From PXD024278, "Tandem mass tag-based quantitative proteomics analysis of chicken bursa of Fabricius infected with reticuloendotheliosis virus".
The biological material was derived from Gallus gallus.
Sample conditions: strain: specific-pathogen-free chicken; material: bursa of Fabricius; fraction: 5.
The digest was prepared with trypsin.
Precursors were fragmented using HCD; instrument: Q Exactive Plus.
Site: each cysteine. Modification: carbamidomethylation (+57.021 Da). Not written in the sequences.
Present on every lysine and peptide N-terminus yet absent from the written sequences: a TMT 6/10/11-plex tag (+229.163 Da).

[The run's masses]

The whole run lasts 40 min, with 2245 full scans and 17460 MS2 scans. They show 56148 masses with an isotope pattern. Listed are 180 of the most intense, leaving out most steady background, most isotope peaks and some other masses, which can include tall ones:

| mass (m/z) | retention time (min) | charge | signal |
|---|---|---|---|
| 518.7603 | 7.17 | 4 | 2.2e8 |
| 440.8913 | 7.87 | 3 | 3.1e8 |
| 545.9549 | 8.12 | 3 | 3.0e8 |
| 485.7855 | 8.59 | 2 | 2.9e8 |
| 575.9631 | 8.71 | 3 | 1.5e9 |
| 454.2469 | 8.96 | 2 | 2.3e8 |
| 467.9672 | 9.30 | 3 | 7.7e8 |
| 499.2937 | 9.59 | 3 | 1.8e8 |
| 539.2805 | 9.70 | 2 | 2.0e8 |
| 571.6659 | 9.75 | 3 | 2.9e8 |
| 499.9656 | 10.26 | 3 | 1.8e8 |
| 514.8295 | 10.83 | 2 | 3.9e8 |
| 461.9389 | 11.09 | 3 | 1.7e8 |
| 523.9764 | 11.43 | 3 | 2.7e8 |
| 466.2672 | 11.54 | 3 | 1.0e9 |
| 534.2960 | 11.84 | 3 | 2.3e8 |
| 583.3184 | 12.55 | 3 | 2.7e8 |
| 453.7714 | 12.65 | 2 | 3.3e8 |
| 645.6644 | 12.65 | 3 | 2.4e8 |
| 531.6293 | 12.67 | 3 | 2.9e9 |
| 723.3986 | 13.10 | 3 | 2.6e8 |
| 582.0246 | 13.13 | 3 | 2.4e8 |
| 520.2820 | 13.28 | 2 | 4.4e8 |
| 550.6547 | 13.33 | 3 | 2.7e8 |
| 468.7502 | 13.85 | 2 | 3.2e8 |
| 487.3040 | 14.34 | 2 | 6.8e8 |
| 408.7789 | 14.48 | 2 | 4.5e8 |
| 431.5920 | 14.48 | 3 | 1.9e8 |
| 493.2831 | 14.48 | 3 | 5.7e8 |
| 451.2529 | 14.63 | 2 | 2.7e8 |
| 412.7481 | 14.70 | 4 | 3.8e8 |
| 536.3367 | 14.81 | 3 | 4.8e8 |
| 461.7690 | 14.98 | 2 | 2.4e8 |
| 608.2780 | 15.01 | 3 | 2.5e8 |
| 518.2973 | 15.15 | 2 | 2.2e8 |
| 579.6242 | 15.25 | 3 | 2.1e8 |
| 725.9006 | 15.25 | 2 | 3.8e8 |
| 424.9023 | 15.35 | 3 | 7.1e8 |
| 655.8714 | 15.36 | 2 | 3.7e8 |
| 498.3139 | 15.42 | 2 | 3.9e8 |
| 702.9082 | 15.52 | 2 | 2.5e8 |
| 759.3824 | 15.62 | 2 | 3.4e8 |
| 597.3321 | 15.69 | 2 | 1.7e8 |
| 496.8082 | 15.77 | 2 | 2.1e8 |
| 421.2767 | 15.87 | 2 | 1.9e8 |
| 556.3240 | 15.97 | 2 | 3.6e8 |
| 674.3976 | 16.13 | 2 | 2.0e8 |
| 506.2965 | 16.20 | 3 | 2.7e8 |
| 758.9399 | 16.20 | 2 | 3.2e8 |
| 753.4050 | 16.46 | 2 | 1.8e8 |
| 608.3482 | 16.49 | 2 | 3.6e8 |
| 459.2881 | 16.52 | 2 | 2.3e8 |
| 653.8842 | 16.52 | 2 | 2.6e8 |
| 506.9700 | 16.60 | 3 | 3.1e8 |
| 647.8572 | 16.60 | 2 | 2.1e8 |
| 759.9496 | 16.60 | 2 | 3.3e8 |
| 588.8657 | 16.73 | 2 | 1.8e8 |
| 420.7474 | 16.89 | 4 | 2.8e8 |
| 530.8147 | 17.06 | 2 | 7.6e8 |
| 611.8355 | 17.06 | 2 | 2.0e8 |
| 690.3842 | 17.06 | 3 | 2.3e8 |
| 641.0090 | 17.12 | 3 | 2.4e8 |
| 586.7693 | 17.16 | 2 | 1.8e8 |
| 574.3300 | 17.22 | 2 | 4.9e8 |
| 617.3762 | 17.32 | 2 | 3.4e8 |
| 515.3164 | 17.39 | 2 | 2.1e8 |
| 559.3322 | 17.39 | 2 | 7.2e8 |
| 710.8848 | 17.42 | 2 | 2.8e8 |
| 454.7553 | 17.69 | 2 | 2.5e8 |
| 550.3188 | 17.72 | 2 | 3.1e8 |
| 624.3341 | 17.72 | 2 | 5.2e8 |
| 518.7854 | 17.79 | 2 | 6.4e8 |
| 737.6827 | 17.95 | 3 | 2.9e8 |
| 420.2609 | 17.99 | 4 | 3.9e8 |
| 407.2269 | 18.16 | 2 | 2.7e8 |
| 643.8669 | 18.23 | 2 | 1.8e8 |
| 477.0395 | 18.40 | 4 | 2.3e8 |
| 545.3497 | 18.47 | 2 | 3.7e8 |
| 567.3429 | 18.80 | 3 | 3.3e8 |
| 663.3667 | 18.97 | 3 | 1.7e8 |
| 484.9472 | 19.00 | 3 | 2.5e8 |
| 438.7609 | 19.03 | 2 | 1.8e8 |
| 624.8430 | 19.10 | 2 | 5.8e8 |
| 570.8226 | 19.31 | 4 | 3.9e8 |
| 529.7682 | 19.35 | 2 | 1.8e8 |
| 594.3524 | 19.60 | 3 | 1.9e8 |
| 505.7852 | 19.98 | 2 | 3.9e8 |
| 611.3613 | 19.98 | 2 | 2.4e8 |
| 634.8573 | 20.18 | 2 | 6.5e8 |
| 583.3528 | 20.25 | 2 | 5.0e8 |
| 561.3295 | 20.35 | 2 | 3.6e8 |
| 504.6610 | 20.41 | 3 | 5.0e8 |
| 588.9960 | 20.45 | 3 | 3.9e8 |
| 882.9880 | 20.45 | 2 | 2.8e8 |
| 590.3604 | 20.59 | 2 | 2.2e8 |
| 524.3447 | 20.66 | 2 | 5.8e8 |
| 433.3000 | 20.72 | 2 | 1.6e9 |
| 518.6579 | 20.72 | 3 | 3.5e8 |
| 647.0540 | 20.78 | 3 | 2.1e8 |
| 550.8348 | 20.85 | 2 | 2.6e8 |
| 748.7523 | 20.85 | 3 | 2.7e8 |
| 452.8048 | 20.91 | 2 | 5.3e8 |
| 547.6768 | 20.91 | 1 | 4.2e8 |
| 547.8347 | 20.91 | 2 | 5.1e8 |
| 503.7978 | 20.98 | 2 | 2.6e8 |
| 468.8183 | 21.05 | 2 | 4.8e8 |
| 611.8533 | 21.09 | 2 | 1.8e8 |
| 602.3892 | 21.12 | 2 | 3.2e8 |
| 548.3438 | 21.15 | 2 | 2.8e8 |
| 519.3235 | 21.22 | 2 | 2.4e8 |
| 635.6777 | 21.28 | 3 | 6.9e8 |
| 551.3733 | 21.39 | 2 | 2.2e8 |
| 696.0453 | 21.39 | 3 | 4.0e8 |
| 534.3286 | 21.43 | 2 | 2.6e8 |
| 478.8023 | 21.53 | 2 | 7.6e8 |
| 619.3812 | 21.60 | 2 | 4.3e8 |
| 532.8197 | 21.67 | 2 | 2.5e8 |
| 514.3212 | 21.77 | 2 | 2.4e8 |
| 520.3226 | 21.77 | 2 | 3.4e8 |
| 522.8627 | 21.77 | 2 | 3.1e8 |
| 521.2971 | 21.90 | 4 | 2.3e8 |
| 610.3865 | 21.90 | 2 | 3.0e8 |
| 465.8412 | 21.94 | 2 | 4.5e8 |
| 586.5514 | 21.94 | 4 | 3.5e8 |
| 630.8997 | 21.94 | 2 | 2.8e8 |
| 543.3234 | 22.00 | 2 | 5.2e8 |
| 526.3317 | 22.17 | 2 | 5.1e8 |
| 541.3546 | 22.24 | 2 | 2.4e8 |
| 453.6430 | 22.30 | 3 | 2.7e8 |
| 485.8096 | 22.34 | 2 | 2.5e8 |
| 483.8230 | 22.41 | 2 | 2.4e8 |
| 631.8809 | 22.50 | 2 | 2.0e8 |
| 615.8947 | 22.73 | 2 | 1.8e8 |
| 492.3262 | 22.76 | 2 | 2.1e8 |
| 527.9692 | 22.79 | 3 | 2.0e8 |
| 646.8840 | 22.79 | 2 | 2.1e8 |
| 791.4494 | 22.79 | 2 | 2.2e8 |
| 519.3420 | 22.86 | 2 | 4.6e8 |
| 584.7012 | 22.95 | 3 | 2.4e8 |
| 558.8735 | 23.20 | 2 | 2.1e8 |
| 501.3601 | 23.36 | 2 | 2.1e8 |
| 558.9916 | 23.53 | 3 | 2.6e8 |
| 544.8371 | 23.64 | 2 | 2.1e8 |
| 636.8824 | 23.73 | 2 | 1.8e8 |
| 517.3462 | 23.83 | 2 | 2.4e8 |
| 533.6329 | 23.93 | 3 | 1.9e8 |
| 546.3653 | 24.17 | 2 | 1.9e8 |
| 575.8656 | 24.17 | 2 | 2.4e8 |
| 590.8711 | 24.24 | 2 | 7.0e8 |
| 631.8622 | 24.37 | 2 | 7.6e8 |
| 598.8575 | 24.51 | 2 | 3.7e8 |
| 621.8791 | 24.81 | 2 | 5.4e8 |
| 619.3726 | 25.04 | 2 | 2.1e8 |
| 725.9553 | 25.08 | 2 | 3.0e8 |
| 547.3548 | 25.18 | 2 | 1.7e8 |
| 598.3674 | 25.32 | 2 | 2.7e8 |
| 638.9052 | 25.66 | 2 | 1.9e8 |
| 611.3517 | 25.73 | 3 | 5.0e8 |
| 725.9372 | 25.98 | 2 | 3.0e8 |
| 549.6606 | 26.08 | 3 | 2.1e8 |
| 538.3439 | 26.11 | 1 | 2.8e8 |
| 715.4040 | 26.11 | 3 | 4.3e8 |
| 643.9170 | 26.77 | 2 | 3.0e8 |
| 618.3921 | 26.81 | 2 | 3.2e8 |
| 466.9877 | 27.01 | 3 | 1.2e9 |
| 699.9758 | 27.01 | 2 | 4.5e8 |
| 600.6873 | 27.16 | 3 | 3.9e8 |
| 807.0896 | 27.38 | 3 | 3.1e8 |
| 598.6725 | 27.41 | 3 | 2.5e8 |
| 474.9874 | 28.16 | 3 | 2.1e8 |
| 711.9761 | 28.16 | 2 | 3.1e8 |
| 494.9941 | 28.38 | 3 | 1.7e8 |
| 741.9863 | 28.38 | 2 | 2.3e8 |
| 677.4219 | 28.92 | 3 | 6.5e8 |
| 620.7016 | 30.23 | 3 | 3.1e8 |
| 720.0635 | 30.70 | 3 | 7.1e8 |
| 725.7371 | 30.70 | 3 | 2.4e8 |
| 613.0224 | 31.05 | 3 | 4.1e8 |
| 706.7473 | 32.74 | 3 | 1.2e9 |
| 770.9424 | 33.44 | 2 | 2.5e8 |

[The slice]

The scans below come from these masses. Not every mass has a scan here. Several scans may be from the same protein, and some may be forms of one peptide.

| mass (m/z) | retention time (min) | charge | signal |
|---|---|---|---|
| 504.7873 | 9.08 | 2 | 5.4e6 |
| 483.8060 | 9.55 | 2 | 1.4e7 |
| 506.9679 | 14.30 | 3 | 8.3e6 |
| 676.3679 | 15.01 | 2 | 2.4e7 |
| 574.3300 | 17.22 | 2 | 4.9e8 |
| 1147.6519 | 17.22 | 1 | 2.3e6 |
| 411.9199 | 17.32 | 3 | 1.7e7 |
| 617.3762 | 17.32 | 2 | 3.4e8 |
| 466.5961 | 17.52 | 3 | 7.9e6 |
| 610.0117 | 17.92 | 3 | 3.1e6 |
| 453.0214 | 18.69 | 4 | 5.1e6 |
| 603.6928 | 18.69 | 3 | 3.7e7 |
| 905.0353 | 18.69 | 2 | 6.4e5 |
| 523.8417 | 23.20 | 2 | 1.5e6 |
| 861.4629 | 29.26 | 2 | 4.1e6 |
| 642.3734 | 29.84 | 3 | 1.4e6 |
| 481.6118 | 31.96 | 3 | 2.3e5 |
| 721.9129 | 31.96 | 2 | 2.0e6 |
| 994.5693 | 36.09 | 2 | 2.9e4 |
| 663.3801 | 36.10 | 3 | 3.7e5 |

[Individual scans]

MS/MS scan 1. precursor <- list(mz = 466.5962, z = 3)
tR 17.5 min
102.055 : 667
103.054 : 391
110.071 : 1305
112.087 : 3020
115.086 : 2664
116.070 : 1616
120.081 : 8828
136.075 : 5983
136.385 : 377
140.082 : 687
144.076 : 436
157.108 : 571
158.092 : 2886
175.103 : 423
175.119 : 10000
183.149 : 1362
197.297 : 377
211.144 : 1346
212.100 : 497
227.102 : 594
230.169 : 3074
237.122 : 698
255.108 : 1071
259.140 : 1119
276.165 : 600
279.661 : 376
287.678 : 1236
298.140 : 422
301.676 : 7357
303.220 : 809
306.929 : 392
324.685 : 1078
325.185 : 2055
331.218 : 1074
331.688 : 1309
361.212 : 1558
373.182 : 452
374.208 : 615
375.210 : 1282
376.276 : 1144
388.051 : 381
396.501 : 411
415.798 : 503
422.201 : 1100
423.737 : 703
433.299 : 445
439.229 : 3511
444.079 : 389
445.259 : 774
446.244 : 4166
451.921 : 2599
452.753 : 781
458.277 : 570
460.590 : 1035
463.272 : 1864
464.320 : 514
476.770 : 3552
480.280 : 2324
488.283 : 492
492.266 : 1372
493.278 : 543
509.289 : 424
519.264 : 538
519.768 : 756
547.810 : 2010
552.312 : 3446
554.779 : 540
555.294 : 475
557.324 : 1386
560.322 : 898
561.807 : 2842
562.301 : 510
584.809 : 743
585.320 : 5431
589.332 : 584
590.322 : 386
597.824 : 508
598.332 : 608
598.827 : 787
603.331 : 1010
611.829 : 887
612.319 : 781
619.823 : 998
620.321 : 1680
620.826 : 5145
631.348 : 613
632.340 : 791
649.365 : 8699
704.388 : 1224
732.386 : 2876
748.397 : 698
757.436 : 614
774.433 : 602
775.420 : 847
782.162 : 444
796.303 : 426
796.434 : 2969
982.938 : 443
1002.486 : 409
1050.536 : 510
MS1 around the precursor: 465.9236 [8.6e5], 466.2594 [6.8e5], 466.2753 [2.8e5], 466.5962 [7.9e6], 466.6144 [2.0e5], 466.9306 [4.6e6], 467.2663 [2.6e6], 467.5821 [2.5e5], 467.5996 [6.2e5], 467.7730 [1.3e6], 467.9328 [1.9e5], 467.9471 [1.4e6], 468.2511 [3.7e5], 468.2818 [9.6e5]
Assignments: 175.119 y1 +R, 276.165 y2 +T, 439.229 y3 +Y, 552.312 y4 +L, 649.365 y5 +P, 325.185 y5 2+, 796.434 y6 +F, 476.770 y7 2+ +R, 331.218 b1 +T, 446.244 b2 +D, 301.676 b3 2+ +R, 375.210 b4 2+ +F, 423.737 b5 2+ +P, 480.280 b6 2+ +L, 561.807 b7 2+ +Y, 157.108 y1-H2O, 158.092 y1-NH3, 259.140 y2-NH3, 422.201 y3-NH3, 632.340 y5-NH3, 1050.536 y8-NH3, 585.320 b3-NH3, 732.386 b4-NH3, 603.331 b8-H2O 2+, 303.220 a1, 460.590 prec-H2O 3+, 183.149 int(PL-CO), 211.144 int(PL), 374.208 int(PLY), 112.087 imm. R-NH3, 120.081 imm. F, 136.075 imm. Y, 230.169 whole tag
Possible identities:
- TDRFPLYTR - 99%

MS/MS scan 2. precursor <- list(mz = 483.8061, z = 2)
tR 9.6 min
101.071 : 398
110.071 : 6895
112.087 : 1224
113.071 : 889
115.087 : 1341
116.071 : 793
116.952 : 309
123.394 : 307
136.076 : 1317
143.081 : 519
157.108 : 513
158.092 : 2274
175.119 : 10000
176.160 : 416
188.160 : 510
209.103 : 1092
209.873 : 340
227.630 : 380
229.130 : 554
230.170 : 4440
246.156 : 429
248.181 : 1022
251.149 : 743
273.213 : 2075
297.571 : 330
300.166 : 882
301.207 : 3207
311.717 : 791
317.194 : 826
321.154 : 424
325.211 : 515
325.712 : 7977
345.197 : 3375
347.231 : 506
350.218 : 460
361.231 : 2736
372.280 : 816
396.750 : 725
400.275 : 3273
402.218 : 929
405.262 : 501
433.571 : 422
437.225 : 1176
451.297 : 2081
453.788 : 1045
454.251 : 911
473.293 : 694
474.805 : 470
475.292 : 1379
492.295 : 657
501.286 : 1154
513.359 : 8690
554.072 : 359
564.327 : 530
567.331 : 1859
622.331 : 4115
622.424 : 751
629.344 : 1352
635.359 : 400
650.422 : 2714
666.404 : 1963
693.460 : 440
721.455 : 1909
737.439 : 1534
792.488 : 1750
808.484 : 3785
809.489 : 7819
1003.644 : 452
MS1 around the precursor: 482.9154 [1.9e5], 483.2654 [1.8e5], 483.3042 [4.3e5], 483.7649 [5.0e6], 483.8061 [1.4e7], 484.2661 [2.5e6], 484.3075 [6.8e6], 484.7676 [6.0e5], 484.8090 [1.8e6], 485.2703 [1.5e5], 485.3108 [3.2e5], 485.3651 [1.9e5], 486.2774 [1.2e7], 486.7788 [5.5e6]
Assignments: 175.119 y1 +R, 246.156 y2 +A, 317.194 y3 +A, 454.251 y4 +H, 227.630 y4 2+, 567.331 y5 +L, 666.404 y6 +V, 301.207 b1 +A, 400.275 b2 +V, 513.359 b3 +L, 650.422 b4 +H, 325.712 b4 2+, 721.455 b5 +A, 361.231 b5 2+, 792.488 b6 +A, 396.750 b6 2+, 157.108 y1-H2O, 158.092 y1-NH3, 229.130 y2-NH3, 300.166 y3-NH3, 437.225 y4-NH3, 273.213 a1, 372.280 a2, 622.424 a4, 693.460 a5, 474.805 prec-H2O 2+, 475.292 prec-NH3 2+, 115.087 int(AA-CO), 143.081 int(AA), 209.103 int(HA), 251.149 int(LH), 350.218 int(VLH), 110.071 imm. H, 112.087 imm. R-NH3, 230.170 whole tag
Possible identities:
- AVLHAAR - 99%

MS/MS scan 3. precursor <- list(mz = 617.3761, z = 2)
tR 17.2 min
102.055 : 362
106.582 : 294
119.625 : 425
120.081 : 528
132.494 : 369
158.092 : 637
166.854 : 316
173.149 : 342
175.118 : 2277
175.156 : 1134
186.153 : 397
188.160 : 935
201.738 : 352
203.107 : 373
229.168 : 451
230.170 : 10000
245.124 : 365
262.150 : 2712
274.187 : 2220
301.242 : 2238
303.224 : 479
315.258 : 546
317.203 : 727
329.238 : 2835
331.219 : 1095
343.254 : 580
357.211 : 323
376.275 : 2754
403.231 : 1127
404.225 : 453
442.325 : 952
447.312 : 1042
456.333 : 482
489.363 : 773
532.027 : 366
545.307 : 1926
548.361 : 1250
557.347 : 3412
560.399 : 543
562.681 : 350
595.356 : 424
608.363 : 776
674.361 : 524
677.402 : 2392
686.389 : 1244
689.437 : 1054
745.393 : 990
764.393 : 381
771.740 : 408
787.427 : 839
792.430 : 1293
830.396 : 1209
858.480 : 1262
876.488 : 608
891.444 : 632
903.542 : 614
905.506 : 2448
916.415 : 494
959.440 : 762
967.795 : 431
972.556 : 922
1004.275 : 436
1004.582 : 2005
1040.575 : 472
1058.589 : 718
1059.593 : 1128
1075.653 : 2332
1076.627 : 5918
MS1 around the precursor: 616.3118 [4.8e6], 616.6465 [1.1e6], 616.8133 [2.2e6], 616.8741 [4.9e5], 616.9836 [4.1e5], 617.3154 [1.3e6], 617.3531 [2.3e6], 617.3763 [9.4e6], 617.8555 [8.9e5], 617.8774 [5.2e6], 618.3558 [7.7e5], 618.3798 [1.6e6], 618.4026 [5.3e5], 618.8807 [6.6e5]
Assignments: 376.275 y1 +K, 447.312 y2 +A, 548.361 y3 +T, 677.402 y4 +E, 792.430 y5 +D, 905.506 y6 +L, 329.238 b1 +V, 442.325 b2 +L, 557.347 b3 +D, 686.389 b4 +E, 787.427 b5 +T, 858.480 b6 +A, 301.242 a1, 608.363 prec-H2O 2+, 102.055 imm. E, 230.170 whole tag
Possible identities:
- VLDETAK - 99%

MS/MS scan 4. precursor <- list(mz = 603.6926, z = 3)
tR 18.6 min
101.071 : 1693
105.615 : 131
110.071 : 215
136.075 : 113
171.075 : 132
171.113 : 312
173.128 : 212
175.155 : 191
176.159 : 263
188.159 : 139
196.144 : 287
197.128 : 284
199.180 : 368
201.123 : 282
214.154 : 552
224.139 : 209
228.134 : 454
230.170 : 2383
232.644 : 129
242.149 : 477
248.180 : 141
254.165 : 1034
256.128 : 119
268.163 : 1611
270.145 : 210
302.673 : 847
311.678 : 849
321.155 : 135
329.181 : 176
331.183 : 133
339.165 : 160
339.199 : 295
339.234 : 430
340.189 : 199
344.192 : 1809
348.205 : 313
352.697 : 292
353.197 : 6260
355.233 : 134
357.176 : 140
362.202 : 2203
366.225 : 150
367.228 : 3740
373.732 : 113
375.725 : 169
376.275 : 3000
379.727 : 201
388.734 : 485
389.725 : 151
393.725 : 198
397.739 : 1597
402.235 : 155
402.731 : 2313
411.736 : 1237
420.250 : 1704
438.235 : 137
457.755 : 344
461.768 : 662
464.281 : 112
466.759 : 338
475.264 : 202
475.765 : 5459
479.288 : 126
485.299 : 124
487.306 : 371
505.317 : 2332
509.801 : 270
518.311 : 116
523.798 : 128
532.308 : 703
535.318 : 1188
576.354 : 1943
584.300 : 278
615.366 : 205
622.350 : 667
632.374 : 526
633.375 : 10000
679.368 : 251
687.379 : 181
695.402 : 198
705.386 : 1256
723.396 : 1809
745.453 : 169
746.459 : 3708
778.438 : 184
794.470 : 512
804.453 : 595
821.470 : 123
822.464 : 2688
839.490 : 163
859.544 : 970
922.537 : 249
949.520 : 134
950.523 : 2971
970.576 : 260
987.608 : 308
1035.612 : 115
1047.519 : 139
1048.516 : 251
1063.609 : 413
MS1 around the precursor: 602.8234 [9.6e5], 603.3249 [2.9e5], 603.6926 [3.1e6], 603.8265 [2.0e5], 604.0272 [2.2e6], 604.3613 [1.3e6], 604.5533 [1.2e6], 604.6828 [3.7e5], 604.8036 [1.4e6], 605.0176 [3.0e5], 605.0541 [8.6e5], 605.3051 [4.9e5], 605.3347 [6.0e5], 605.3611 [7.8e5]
Assignments: 376.275 y1 +K, 505.317 y2 +E, 576.354 y3 +A, 633.375 y4 +G, 746.459 y5 +L, 373.732 y5 2+, 859.544 y6 +I, 987.608 y7 +Q, 367.228 b1 +H, 464.281 b2 +P, 232.644 b2 2+, 535.318 b3 +A, 268.163 b3 2+, 622.350 b4 +S, 311.678 b4 2+, 723.396 b5 +T, 362.202 b5 2+, 822.464 b6 +V, 411.736 b6 2+, 950.523 b7 +Q, 475.765 b7 2+, 1063.609 b8 +I, 532.308 b8 2+, 487.306 y2-H2O, 615.366 y4-H2O, 970.576 y7-NH3, 485.299 y7-H2O 2+, 302.673 b4-H2O 2+, 705.386 b5-H2O, 353.197 b5-H2O 2+, 804.453 b6-H2O, 402.731 b6-H2O 2+, 466.759 b7-H2O 2+, 523.798 b8-NH3 2+, 339.234 a1, 695.402 a5, 794.470 a6, 1035.612 a8, 171.113 int(LG), 173.128 int(TV-CO), 201.123 int(TV), 214.154 int(QI-CO), 228.134 int(VQ), 242.149 int(QI), 256.128 int(PAS), 329.181 int(TVQ), 355.233 int(QIL), 357.176 int(PAST), 584.300 int(PASTVQ), 101.071 imm. Q, 110.071 imm. H, 230.170 whole tag
Possible identities:
- HPASTVQILGAEK - 99%

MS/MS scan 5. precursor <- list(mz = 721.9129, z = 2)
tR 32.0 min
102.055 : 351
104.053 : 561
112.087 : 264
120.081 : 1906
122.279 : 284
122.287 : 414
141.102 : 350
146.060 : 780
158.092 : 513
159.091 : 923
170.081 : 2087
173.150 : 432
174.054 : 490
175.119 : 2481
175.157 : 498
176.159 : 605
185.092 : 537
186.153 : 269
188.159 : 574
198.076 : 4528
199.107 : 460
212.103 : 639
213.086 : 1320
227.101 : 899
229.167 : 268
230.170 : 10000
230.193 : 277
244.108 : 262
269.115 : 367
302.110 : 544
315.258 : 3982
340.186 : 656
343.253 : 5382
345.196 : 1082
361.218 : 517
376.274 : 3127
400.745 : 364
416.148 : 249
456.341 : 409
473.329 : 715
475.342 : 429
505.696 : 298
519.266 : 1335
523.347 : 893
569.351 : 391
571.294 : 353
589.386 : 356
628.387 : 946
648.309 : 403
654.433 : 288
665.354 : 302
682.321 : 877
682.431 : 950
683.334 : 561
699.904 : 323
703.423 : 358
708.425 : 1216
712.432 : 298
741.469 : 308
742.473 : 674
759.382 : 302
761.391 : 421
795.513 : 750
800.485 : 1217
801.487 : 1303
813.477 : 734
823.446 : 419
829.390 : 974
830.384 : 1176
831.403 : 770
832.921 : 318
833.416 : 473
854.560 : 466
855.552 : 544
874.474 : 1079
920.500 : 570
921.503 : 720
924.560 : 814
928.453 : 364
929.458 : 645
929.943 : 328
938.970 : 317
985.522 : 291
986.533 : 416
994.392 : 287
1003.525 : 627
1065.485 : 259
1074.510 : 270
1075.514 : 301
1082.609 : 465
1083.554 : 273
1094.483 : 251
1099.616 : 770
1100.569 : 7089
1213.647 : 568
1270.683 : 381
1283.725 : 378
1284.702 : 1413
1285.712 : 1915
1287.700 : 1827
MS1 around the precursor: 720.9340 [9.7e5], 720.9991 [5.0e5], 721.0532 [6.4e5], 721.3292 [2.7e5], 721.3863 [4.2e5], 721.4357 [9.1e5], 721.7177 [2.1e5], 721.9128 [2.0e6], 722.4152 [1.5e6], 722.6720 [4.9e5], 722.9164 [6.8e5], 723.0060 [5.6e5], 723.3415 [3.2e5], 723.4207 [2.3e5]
Assignments: 175.119 y1 +R, 519.266 y4 +TGW, 648.309 y5 +E, 761.391 y6 +L, 874.474 y7 +L, 1003.525 y8 +E, 1100.569 y9 +P, 343.253 b1 +L, 569.351 b3 +PE, 682.431 b4 +L, 795.513 b5 +L, 924.560 b6 +E, 158.092 y1-NH3, 1083.554 y9-NH3, 315.258 a1, 654.433 a4, 340.186 int(PEL), 102.055 imm. E, 112.087 imm. R-NH3, 159.091 imm. W, 230.170 whole tag
Possible identities:
- LPELLETGWR - 99%

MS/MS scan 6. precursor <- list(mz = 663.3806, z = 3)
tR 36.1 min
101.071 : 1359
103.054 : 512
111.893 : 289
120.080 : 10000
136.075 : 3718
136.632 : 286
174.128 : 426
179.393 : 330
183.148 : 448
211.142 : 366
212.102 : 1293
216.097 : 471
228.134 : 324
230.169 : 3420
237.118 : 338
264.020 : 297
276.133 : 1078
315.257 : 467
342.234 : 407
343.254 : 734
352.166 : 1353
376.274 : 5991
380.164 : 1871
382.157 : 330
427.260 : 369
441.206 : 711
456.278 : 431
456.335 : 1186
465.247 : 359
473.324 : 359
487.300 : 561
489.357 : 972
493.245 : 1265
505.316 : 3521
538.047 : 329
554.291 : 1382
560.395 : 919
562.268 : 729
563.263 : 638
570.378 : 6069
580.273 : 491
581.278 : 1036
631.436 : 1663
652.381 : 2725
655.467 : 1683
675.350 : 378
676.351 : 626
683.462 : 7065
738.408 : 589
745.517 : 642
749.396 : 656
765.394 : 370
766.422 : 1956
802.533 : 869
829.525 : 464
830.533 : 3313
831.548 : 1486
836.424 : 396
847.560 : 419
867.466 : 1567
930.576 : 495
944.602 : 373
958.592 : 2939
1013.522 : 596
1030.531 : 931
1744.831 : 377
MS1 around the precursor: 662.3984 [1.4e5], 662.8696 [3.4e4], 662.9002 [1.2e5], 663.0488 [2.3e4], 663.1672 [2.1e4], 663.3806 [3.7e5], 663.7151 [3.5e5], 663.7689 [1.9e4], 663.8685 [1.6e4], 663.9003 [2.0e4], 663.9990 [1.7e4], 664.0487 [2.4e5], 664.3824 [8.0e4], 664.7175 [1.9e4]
Assignments: 376.274 y1 +K, 505.316 y2 +E, 652.381 y3 +F, 766.422 y4 +N, 867.466 y5 +T, 1030.531 y6 +Y, 343.254 b1 +L, 456.335 b2 +L, 570.378 b3 +N, 683.462 b4 +L, 830.533 b5 +F, 958.592 b6 +Q, 487.300 y2-H2O, 749.396 y4-NH3, 1013.522 y6-NH3, 315.257 a1, 655.467 a4, 802.533 a5, 216.097 int(TN), 228.134 int(LN), 276.133 int(FQ), 101.071 imm. Q, 120.080 imm. F, 136.075 imm. Y, 230.169 whole tag
Possible identities:
- LLNLFQYTNFEK - 99%

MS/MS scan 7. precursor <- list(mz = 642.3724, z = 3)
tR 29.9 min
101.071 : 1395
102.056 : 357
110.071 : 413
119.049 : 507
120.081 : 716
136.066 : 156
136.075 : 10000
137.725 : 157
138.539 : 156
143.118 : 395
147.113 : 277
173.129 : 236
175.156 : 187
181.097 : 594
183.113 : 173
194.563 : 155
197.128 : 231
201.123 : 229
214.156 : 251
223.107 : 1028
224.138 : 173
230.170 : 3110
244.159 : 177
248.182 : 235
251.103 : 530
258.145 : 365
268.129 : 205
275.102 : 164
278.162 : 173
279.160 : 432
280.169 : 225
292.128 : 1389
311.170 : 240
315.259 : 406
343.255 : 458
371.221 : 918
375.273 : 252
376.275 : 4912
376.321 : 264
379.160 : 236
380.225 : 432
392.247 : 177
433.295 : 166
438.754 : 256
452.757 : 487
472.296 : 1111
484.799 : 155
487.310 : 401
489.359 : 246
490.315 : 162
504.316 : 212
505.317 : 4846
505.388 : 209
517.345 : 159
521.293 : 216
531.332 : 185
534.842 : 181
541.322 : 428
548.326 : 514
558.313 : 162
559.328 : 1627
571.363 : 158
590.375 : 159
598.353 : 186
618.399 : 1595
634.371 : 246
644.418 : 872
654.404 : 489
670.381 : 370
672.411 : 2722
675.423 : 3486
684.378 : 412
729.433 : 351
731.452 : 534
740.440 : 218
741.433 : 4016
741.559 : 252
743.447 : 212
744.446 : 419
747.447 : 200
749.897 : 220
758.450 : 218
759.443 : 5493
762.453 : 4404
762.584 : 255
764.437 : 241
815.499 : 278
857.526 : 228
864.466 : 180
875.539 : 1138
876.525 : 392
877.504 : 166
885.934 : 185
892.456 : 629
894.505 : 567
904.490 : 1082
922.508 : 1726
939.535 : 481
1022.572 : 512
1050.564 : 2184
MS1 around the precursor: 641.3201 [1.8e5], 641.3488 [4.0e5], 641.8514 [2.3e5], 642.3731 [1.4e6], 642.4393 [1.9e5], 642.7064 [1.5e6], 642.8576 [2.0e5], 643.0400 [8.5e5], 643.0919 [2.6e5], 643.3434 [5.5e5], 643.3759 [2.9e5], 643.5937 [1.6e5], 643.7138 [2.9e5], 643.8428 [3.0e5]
Assignments: 376.275 y1 +K, 505.317 y2 +Q(+0.98), 618.399 y3 +L, 675.423 y4 +G, 762.453 y5 +S, 875.539 y6 +L, 343.255 b1 +I, 472.296 b2 +E, 559.328 b3 +S, 672.411 b4 +L, 759.443 b5 +S, 922.508 b6 +Y, 1050.564 b7 +Q, 487.310 y2-H2O, 744.446 y5-H2O, 857.526 y6-H2O, 541.322 b3-H2O, 654.404 b4-H2O, 741.433 b5-H2O, 904.490 b6-H2O, 315.259 a1, 531.332 a3, 644.418 a4, 731.452 a5, 894.505 a6, 1022.572 a7, 173.129 int(SL-CO), 183.113 int(SL-H2O), 201.123 int(SL), 223.107 int(SY-CO), 251.103 int(SY), 258.145 int(LSG), 292.128 int(YQ), 379.160 int(SYQ), 101.071 imm. Q, 102.056 imm. E, 136.075 imm. Y, 230.170 whole tag
Possible identities:
- IESLSYQLSGLQ(+0.98)K - 99%

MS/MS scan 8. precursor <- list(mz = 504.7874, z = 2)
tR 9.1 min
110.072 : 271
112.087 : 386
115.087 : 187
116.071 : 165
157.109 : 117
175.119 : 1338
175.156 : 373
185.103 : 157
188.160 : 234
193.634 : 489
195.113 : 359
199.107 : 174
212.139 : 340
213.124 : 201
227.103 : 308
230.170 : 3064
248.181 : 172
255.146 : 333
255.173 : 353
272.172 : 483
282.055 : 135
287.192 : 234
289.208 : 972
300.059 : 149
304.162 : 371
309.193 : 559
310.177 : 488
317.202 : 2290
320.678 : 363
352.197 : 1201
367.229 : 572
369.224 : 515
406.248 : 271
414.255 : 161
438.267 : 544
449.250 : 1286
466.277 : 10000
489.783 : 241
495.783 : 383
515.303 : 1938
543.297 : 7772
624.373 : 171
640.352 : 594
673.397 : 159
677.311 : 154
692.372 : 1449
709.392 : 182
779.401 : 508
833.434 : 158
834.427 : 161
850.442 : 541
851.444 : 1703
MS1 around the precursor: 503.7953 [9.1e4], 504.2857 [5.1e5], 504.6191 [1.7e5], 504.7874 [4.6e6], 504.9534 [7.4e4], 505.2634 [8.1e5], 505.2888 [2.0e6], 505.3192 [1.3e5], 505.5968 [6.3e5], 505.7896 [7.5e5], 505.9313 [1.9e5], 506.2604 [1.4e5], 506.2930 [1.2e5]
Assignments: 175.119 y1 +R, 272.172 y2 +P, 369.224 y3 +P, 466.277 y4 +P, 692.372 y6 +PE, 317.202 b1 +S, 414.255 b2 +P, 543.297 b3 +E, 640.352 b4 +P, 157.109 y1-H2O, 255.146 y2-NH3, 352.197 y3-NH3, 449.250 y4-NH3, 289.208 a1, 515.303 a3, 495.783 prec-H2O 2+, 195.113 int(PP), 199.107 int(PE-CO), 227.103 int(PE), 112.087 imm. R-NH3, 230.170 whole tag
Possible identities:
- SPEPPPR - 99%

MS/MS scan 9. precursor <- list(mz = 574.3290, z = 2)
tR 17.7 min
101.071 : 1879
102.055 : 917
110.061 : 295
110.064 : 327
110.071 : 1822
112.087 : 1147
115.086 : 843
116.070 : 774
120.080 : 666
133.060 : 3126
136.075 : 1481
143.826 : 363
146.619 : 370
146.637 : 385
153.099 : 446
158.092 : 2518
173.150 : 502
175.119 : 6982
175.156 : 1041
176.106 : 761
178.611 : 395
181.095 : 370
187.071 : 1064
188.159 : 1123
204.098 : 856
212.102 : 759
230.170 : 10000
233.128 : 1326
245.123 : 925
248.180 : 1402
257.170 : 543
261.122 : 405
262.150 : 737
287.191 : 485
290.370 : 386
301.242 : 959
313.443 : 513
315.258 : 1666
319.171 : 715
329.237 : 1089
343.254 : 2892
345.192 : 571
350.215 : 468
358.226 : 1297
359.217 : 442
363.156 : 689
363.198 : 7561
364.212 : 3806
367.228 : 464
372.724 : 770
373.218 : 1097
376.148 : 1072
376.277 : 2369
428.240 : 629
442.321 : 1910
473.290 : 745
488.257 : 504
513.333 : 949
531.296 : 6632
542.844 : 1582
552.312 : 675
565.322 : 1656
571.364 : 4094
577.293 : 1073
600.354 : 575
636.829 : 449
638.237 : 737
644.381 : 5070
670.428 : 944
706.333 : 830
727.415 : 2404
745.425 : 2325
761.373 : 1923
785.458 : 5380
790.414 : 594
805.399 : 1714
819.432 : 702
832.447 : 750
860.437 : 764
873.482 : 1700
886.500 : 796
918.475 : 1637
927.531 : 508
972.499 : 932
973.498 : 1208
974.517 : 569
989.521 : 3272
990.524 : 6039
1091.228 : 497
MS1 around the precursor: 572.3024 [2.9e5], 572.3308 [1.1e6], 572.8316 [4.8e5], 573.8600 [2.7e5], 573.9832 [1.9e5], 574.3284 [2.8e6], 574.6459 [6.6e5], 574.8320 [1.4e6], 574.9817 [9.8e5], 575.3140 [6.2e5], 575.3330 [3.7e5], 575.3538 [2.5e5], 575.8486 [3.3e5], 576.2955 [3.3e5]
Assignments: 175.119 y1 +R, 262.150 y2 +S, 363.198 y3 +T, 577.293 y5 +VD, 706.333 y6 +E, 805.399 y7 +V, 343.254 b1 +L, 442.321 b2 +V, 571.364 b3 +E, 670.428 b4 +V, 785.458 b5 +D, 886.500 b6 +T, 158.092 y1-NH3, 245.123 y2-NH3, 315.258 a1, 565.322 prec-H2O 2+, 102.055 imm. E, 112.087 imm. R-NH3, 230.170 whole tag
Possible identities:
- LVEVDTSR - 99%

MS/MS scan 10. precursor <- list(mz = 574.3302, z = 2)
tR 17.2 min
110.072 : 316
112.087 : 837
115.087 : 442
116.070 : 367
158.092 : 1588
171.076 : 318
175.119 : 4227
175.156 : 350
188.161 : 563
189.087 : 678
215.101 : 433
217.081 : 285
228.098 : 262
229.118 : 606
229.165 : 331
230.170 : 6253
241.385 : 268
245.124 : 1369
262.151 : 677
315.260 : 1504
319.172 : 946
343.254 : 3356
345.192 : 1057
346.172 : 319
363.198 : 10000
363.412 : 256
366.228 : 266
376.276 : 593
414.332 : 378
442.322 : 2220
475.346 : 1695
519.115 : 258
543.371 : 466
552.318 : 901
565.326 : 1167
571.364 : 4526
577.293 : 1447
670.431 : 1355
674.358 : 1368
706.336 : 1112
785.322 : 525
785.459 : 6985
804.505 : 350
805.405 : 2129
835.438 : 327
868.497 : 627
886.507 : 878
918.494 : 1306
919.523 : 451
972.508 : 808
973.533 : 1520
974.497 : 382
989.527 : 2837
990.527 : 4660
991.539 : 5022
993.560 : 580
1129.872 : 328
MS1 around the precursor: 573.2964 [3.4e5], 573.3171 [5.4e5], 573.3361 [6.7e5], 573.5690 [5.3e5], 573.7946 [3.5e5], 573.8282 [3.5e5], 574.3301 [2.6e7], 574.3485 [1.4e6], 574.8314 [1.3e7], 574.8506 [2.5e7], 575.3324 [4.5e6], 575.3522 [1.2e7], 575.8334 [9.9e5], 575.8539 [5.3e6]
The same precursor as scan 9. The peaks in common include scan 9's b5, b6, y1, y2, y3, y5, y6 and y7.
Assignments: 175.119 y1 +R, 262.151 y2 +S, 363.198 y3 +T, 577.293 y5 +VD, 706.336 y6 +E, 805.405 y7 +V, 343.254 b1 +L, 442.322 b2 +V, 571.364 b3 +E, 670.431 b4 +V, 785.459 b5 +D, 886.507 b6 +T, 973.533 b7 +S, 158.092 y1-NH3, 245.124 y2-NH3, 346.172 y3-NH3, 868.497 b6-H2O, 315.260 a1, 543.371 a3, 565.326 prec-H2O 2+, 171.076 int(TS-H2O), 189.087 int(TS), 215.101 int(VD), 217.081 int(DT), 229.118 int(VE), 112.087 imm. R-NH3, 230.170 whole tag
Possible identities:
- LVEVDTSR - 99%

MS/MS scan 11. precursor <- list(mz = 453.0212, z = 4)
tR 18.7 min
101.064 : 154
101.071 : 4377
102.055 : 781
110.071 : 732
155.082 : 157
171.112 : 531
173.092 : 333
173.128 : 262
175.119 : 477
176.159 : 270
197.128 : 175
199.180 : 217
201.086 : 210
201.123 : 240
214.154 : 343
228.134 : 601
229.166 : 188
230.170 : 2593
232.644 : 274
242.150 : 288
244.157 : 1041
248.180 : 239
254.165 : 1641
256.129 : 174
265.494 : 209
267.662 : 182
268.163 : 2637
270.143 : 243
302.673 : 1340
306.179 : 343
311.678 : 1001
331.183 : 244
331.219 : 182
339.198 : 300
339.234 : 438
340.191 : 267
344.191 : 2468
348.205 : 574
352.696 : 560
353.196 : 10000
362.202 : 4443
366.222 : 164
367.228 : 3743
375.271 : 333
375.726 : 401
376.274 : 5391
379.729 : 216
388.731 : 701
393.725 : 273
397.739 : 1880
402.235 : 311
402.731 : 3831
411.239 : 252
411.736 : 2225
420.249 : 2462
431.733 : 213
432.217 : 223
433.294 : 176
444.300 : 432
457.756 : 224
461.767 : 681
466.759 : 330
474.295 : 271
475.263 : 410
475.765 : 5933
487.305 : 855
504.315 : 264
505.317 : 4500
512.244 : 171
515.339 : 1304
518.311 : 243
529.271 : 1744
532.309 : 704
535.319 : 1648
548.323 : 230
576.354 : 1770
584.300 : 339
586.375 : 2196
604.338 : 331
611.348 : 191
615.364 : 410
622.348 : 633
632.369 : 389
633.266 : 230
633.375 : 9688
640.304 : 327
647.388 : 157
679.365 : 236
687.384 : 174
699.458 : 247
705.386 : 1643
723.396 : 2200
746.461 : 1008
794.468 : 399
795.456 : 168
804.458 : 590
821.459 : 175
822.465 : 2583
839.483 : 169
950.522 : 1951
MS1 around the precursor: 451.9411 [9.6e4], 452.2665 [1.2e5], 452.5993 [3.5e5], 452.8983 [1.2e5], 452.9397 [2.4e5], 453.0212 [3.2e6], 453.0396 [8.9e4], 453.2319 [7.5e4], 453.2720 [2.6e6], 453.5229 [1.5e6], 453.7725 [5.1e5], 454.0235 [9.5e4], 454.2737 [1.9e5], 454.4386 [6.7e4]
The same neutral mass as scan 4, at another charge and at about the same time. Recurring here: scan 4's b7, b7 2+, b8 2+, y1, y2, y3, y4 and y5.
Assignments: 376.274 y1 +K, 505.317 y2 +E, 576.354 y3 +A, 633.375 y4 +G, 746.461 y5 +L, 367.228 b1 +H, 232.644 b2 2+ +P, 535.319 b3 +A, 268.163 b3 2+, 622.348 b4 +S, 311.678 b4 2+, 723.396 b5 +T, 362.202 b5 2+, 822.465 b6 +V, 411.736 b6 2+, 950.522 b7 +Q, 475.765 b7 2+, 532.309 b8 2+ +I, 487.305 y2-H2O, 244.157 y2-H2O 2+, 615.364 y4-H2O, 604.338 b4-H2O, 302.673 b4-H2O 2+, 705.386 b5-H2O, 353.196 b5-H2O 2+, 804.458 b6-H2O, 402.731 b6-H2O 2+, 466.759 b7-H2O 2+, 339.234 a1, 794.468 a6, 171.112 int(LG), 173.092 int(AE-CO), 173.128 int(TV-CO), 201.086 int(AE), 201.123 int(TV), 214.154 int(QI-CO), 228.134 int(VQ), 242.150 int(QI), 256.129 int(PAS), 584.300 int(PASTVQ), 101.071 imm. Q, 102.055 imm. E, 110.071 imm. H, 230.170 whole tag
Possible identities:
- HPASTVQILGAEK - 99%

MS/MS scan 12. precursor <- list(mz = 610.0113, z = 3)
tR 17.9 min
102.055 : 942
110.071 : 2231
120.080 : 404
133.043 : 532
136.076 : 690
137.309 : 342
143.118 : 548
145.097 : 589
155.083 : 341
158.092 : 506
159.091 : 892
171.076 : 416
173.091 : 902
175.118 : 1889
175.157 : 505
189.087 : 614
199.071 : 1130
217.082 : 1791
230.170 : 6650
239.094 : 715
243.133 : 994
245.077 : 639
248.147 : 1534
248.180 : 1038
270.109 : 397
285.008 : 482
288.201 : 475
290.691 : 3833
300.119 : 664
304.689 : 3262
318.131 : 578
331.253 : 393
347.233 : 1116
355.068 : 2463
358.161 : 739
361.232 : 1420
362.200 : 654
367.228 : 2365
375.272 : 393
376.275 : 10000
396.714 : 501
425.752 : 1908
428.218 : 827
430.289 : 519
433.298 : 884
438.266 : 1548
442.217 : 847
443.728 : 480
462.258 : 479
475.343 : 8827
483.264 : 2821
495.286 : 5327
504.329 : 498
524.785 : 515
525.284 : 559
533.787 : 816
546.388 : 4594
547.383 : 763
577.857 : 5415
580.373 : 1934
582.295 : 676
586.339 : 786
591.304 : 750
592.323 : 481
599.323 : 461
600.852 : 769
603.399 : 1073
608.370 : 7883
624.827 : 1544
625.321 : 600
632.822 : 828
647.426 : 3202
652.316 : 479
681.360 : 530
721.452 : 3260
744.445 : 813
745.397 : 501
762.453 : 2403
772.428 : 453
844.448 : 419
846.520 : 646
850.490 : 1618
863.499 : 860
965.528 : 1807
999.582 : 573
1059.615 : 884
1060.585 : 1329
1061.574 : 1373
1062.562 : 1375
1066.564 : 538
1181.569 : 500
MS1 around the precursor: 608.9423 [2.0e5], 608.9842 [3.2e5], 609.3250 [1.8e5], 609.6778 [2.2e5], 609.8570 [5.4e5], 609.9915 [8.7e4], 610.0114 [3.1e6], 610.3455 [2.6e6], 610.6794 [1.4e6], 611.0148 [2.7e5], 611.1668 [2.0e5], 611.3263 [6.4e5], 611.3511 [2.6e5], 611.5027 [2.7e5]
Assignments: 376.275 y1 +K, 475.343 y2 +V, 546.388 y3 +A, 647.426 y4 +T, 762.453 y5 +D, 863.499 y6 +T, 367.228 b1 +H, 438.266 b2 +A, 495.286 b3 +G, 248.147 b3 2+, 608.370 b4 +L, 304.689 b4 2+, 721.452 b5 +L, 361.232 b5 2+, 850.490 b6 +E, 425.752 b6 2+, 965.528 b7 +D, 483.264 b7 2+, 1066.564 b8 +T, 533.787 b8 2+, 591.304 b9 2+ +D, 744.445 y5-H2O, 524.785 b8-H2O 2+, 582.295 b9-H2O 2+, 632.822 b10-H2O 2+, 580.373 a4, 145.097 int(TA-CO), 155.083 int(TA-H2O), 173.091 int(TA), 189.087 int(DT-CO), 199.071 int(DT-H2O), 217.082 int(DT), 243.133 int(LE), 245.077 int(ED), 300.119 int(TDT-H2O), 318.131 int(TDT), 358.161 int(LED), 102.055 imm. E, 110.071 imm. H, 230.170 whole tag, 525.284 b8-H2O 2+ M+1
Possible identities:
- HAGLLEDTDTAVK - 99%

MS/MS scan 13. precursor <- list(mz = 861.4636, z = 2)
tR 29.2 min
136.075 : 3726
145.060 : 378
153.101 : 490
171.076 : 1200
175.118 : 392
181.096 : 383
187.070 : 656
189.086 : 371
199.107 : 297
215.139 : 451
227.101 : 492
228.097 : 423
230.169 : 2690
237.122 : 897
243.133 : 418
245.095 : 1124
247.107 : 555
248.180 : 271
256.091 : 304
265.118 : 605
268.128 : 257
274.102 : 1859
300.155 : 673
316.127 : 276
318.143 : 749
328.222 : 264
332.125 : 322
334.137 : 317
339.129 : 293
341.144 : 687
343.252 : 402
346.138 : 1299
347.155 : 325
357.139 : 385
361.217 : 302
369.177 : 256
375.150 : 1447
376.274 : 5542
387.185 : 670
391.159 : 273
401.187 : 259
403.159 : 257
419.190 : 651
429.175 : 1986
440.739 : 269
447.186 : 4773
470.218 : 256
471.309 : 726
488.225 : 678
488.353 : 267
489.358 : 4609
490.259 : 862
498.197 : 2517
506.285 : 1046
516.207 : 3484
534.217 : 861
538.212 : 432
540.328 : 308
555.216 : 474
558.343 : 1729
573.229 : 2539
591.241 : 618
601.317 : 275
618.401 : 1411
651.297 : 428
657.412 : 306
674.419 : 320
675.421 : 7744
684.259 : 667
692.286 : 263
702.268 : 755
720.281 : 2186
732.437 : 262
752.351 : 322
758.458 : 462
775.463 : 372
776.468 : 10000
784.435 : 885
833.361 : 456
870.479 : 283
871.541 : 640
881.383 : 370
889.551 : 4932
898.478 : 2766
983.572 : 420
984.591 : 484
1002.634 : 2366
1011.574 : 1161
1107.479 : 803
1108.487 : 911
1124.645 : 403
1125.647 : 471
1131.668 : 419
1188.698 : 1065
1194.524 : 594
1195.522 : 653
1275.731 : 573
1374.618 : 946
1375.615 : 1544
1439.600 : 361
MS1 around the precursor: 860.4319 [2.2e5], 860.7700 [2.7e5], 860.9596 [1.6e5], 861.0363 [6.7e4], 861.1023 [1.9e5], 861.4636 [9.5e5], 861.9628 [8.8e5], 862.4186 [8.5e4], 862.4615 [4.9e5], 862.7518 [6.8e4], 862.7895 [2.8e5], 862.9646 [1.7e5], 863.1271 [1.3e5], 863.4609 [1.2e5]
Assignments: -
Possible identities: none found

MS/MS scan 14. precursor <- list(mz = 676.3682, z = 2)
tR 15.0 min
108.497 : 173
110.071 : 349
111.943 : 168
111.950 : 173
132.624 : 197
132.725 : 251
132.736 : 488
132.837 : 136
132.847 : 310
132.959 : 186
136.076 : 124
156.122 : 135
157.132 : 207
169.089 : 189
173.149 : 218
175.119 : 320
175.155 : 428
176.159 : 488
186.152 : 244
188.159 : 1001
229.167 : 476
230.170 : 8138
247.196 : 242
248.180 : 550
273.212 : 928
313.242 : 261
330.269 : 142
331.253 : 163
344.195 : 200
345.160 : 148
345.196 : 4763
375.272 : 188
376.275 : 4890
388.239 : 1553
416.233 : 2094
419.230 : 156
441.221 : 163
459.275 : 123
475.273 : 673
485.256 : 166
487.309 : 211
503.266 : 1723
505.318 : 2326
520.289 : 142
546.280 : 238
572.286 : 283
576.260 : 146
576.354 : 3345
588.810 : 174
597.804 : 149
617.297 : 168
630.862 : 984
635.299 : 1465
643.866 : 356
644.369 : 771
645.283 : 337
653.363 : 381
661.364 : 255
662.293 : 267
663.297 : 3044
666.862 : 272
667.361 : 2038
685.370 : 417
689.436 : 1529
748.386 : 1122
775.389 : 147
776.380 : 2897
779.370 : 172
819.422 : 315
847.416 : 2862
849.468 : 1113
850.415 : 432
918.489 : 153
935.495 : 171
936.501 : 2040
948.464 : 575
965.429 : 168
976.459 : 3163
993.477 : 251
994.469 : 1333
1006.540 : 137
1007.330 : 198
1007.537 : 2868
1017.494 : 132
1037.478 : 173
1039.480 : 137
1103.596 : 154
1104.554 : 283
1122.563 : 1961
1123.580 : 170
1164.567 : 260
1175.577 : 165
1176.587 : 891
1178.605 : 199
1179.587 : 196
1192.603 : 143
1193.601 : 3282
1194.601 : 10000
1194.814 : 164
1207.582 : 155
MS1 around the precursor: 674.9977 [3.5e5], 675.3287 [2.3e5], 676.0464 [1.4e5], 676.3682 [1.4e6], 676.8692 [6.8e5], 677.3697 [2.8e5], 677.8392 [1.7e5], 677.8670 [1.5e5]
Assignments: 376.275 y1 +K, 505.318 y2 +E, 576.354 y3 +A, 689.436 y4 +L, 849.468 y5 +C, 936.501 y6 +S, 1007.537 y7 +A, 345.196 b1 +D, 416.233 b2 +A, 503.266 b3 +S, 663.297 b4 +C, 776.380 b5 +L, 847.416 b6 +A, 976.459 b7 +E, 487.309 y2-H2O, 918.489 y6-H2O, 485.256 b3-H2O, 645.283 b4-H2O, 388.239 a2, 475.273 a3, 635.299 a4, 748.386 a5, 819.422 a6, 948.464 a7, 667.361 prec-H2O 2+, 345.160 int(CLA), 230.170 whole tag
Possible identities:
- DASCLAEK - 99%

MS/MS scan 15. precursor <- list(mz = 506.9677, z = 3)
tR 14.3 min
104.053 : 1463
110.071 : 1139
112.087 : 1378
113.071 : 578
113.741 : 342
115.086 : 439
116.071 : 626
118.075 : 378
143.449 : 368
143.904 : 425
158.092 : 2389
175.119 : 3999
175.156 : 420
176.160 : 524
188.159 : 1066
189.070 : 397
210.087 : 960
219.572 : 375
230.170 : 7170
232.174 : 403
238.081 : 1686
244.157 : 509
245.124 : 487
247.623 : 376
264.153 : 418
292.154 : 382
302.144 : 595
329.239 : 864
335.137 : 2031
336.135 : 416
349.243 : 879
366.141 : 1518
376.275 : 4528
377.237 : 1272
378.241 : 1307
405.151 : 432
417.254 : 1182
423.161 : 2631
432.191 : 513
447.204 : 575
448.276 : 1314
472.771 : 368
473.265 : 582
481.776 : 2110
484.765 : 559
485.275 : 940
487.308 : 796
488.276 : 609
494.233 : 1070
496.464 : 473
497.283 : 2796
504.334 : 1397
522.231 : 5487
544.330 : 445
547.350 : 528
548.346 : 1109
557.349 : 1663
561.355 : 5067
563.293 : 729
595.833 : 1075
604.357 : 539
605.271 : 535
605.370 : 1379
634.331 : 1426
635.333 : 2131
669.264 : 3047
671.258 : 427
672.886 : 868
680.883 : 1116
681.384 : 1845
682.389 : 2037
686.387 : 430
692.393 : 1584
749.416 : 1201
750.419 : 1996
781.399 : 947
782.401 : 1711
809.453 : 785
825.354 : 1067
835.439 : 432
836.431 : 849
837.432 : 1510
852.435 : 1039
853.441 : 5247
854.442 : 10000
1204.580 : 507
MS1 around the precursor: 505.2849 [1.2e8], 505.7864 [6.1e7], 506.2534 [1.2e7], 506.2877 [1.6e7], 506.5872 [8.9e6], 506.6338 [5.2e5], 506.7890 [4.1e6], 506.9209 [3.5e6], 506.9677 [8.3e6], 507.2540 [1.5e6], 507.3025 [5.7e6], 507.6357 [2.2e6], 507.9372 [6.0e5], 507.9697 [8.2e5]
Assignments: 175.119 y1 +R, 417.254 y5 2+, 481.776 y6 2+ +E, 595.833 y8 2+ +LD, 329.239 b1 +V, 557.349 b3 +LD, 686.387 b4 +E, 672.886 b8 2+, 158.092 y1-NH3, 472.771 y6-H2O 2+, 473.265 y6-NH3 2+, 112.087 imm. R-NH3, 230.170 whole tag
Possible identities:
- VLDETAKER - 30%

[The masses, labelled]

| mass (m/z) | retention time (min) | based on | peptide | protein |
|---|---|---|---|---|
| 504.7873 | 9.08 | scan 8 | SPEPPPR | CKI |
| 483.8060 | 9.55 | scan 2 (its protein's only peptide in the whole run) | AVLHAAR | HYOU1 (rests on one peptide) |
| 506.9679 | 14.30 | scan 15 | VLDETAKER (only a guess) | LMNB2, if the peptide is right |
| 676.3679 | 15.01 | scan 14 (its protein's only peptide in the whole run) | DASCLAEK | CNPY3 (rests on one peptide) |
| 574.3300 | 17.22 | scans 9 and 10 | LVEVDTSR | LMNB2 |
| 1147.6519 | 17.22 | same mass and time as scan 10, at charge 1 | LVEVDTSR | LMNB2 |
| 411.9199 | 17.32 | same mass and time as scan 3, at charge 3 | VLDETAK | LMNB2 |
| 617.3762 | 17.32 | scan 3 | VLDETAK | LMNB2 |
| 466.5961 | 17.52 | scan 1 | TDRFPLYTR | CKI |
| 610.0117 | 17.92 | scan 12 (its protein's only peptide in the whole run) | HAGLLEDTDTAVK | DHX57 (rests on one peptide) |
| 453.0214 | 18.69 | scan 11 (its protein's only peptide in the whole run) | HPASTVQILGAEK | NOP58 (rests on one peptide) |
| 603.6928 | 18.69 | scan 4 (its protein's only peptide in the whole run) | HPASTVQILGAEK | NOP58 (rests on one peptide) |
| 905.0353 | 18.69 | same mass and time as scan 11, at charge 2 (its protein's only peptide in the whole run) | HPASTVQILGAEK | NOP58 (rests on one peptide) |
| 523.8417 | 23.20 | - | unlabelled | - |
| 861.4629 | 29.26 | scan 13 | unlabelled | - |
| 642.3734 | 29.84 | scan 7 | IESLSYQLSGLQ(+0.98)K | a variant or close relative of LMNB2 |
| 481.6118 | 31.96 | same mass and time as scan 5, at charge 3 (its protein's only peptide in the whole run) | LPELLETGWR | IGBP1 (rests on one peptide) |
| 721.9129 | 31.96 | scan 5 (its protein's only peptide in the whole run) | LPELLETGWR | IGBP1 (rests on one peptide) |
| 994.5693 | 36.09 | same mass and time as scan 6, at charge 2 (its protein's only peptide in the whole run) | LLNLFQYTNFEK | PGGT1B (rests on one peptide) |
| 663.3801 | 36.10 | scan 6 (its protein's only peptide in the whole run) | LLNLFQYTNFEK | PGGT1B (rests on one peptide) |

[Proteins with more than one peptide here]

- Scans 1 and 8: 2 peptides of Beta-1,4-galactosyltransferase (CKI, Q92074). These scans cover residues 44-50 and 344-352 of its 362 residues.
- Scans 3, 7, 9 and 10: 3 peptides of Lamin-B2 (LMNB2, P14732) or of its close relatives. Scan 15 may belong here too.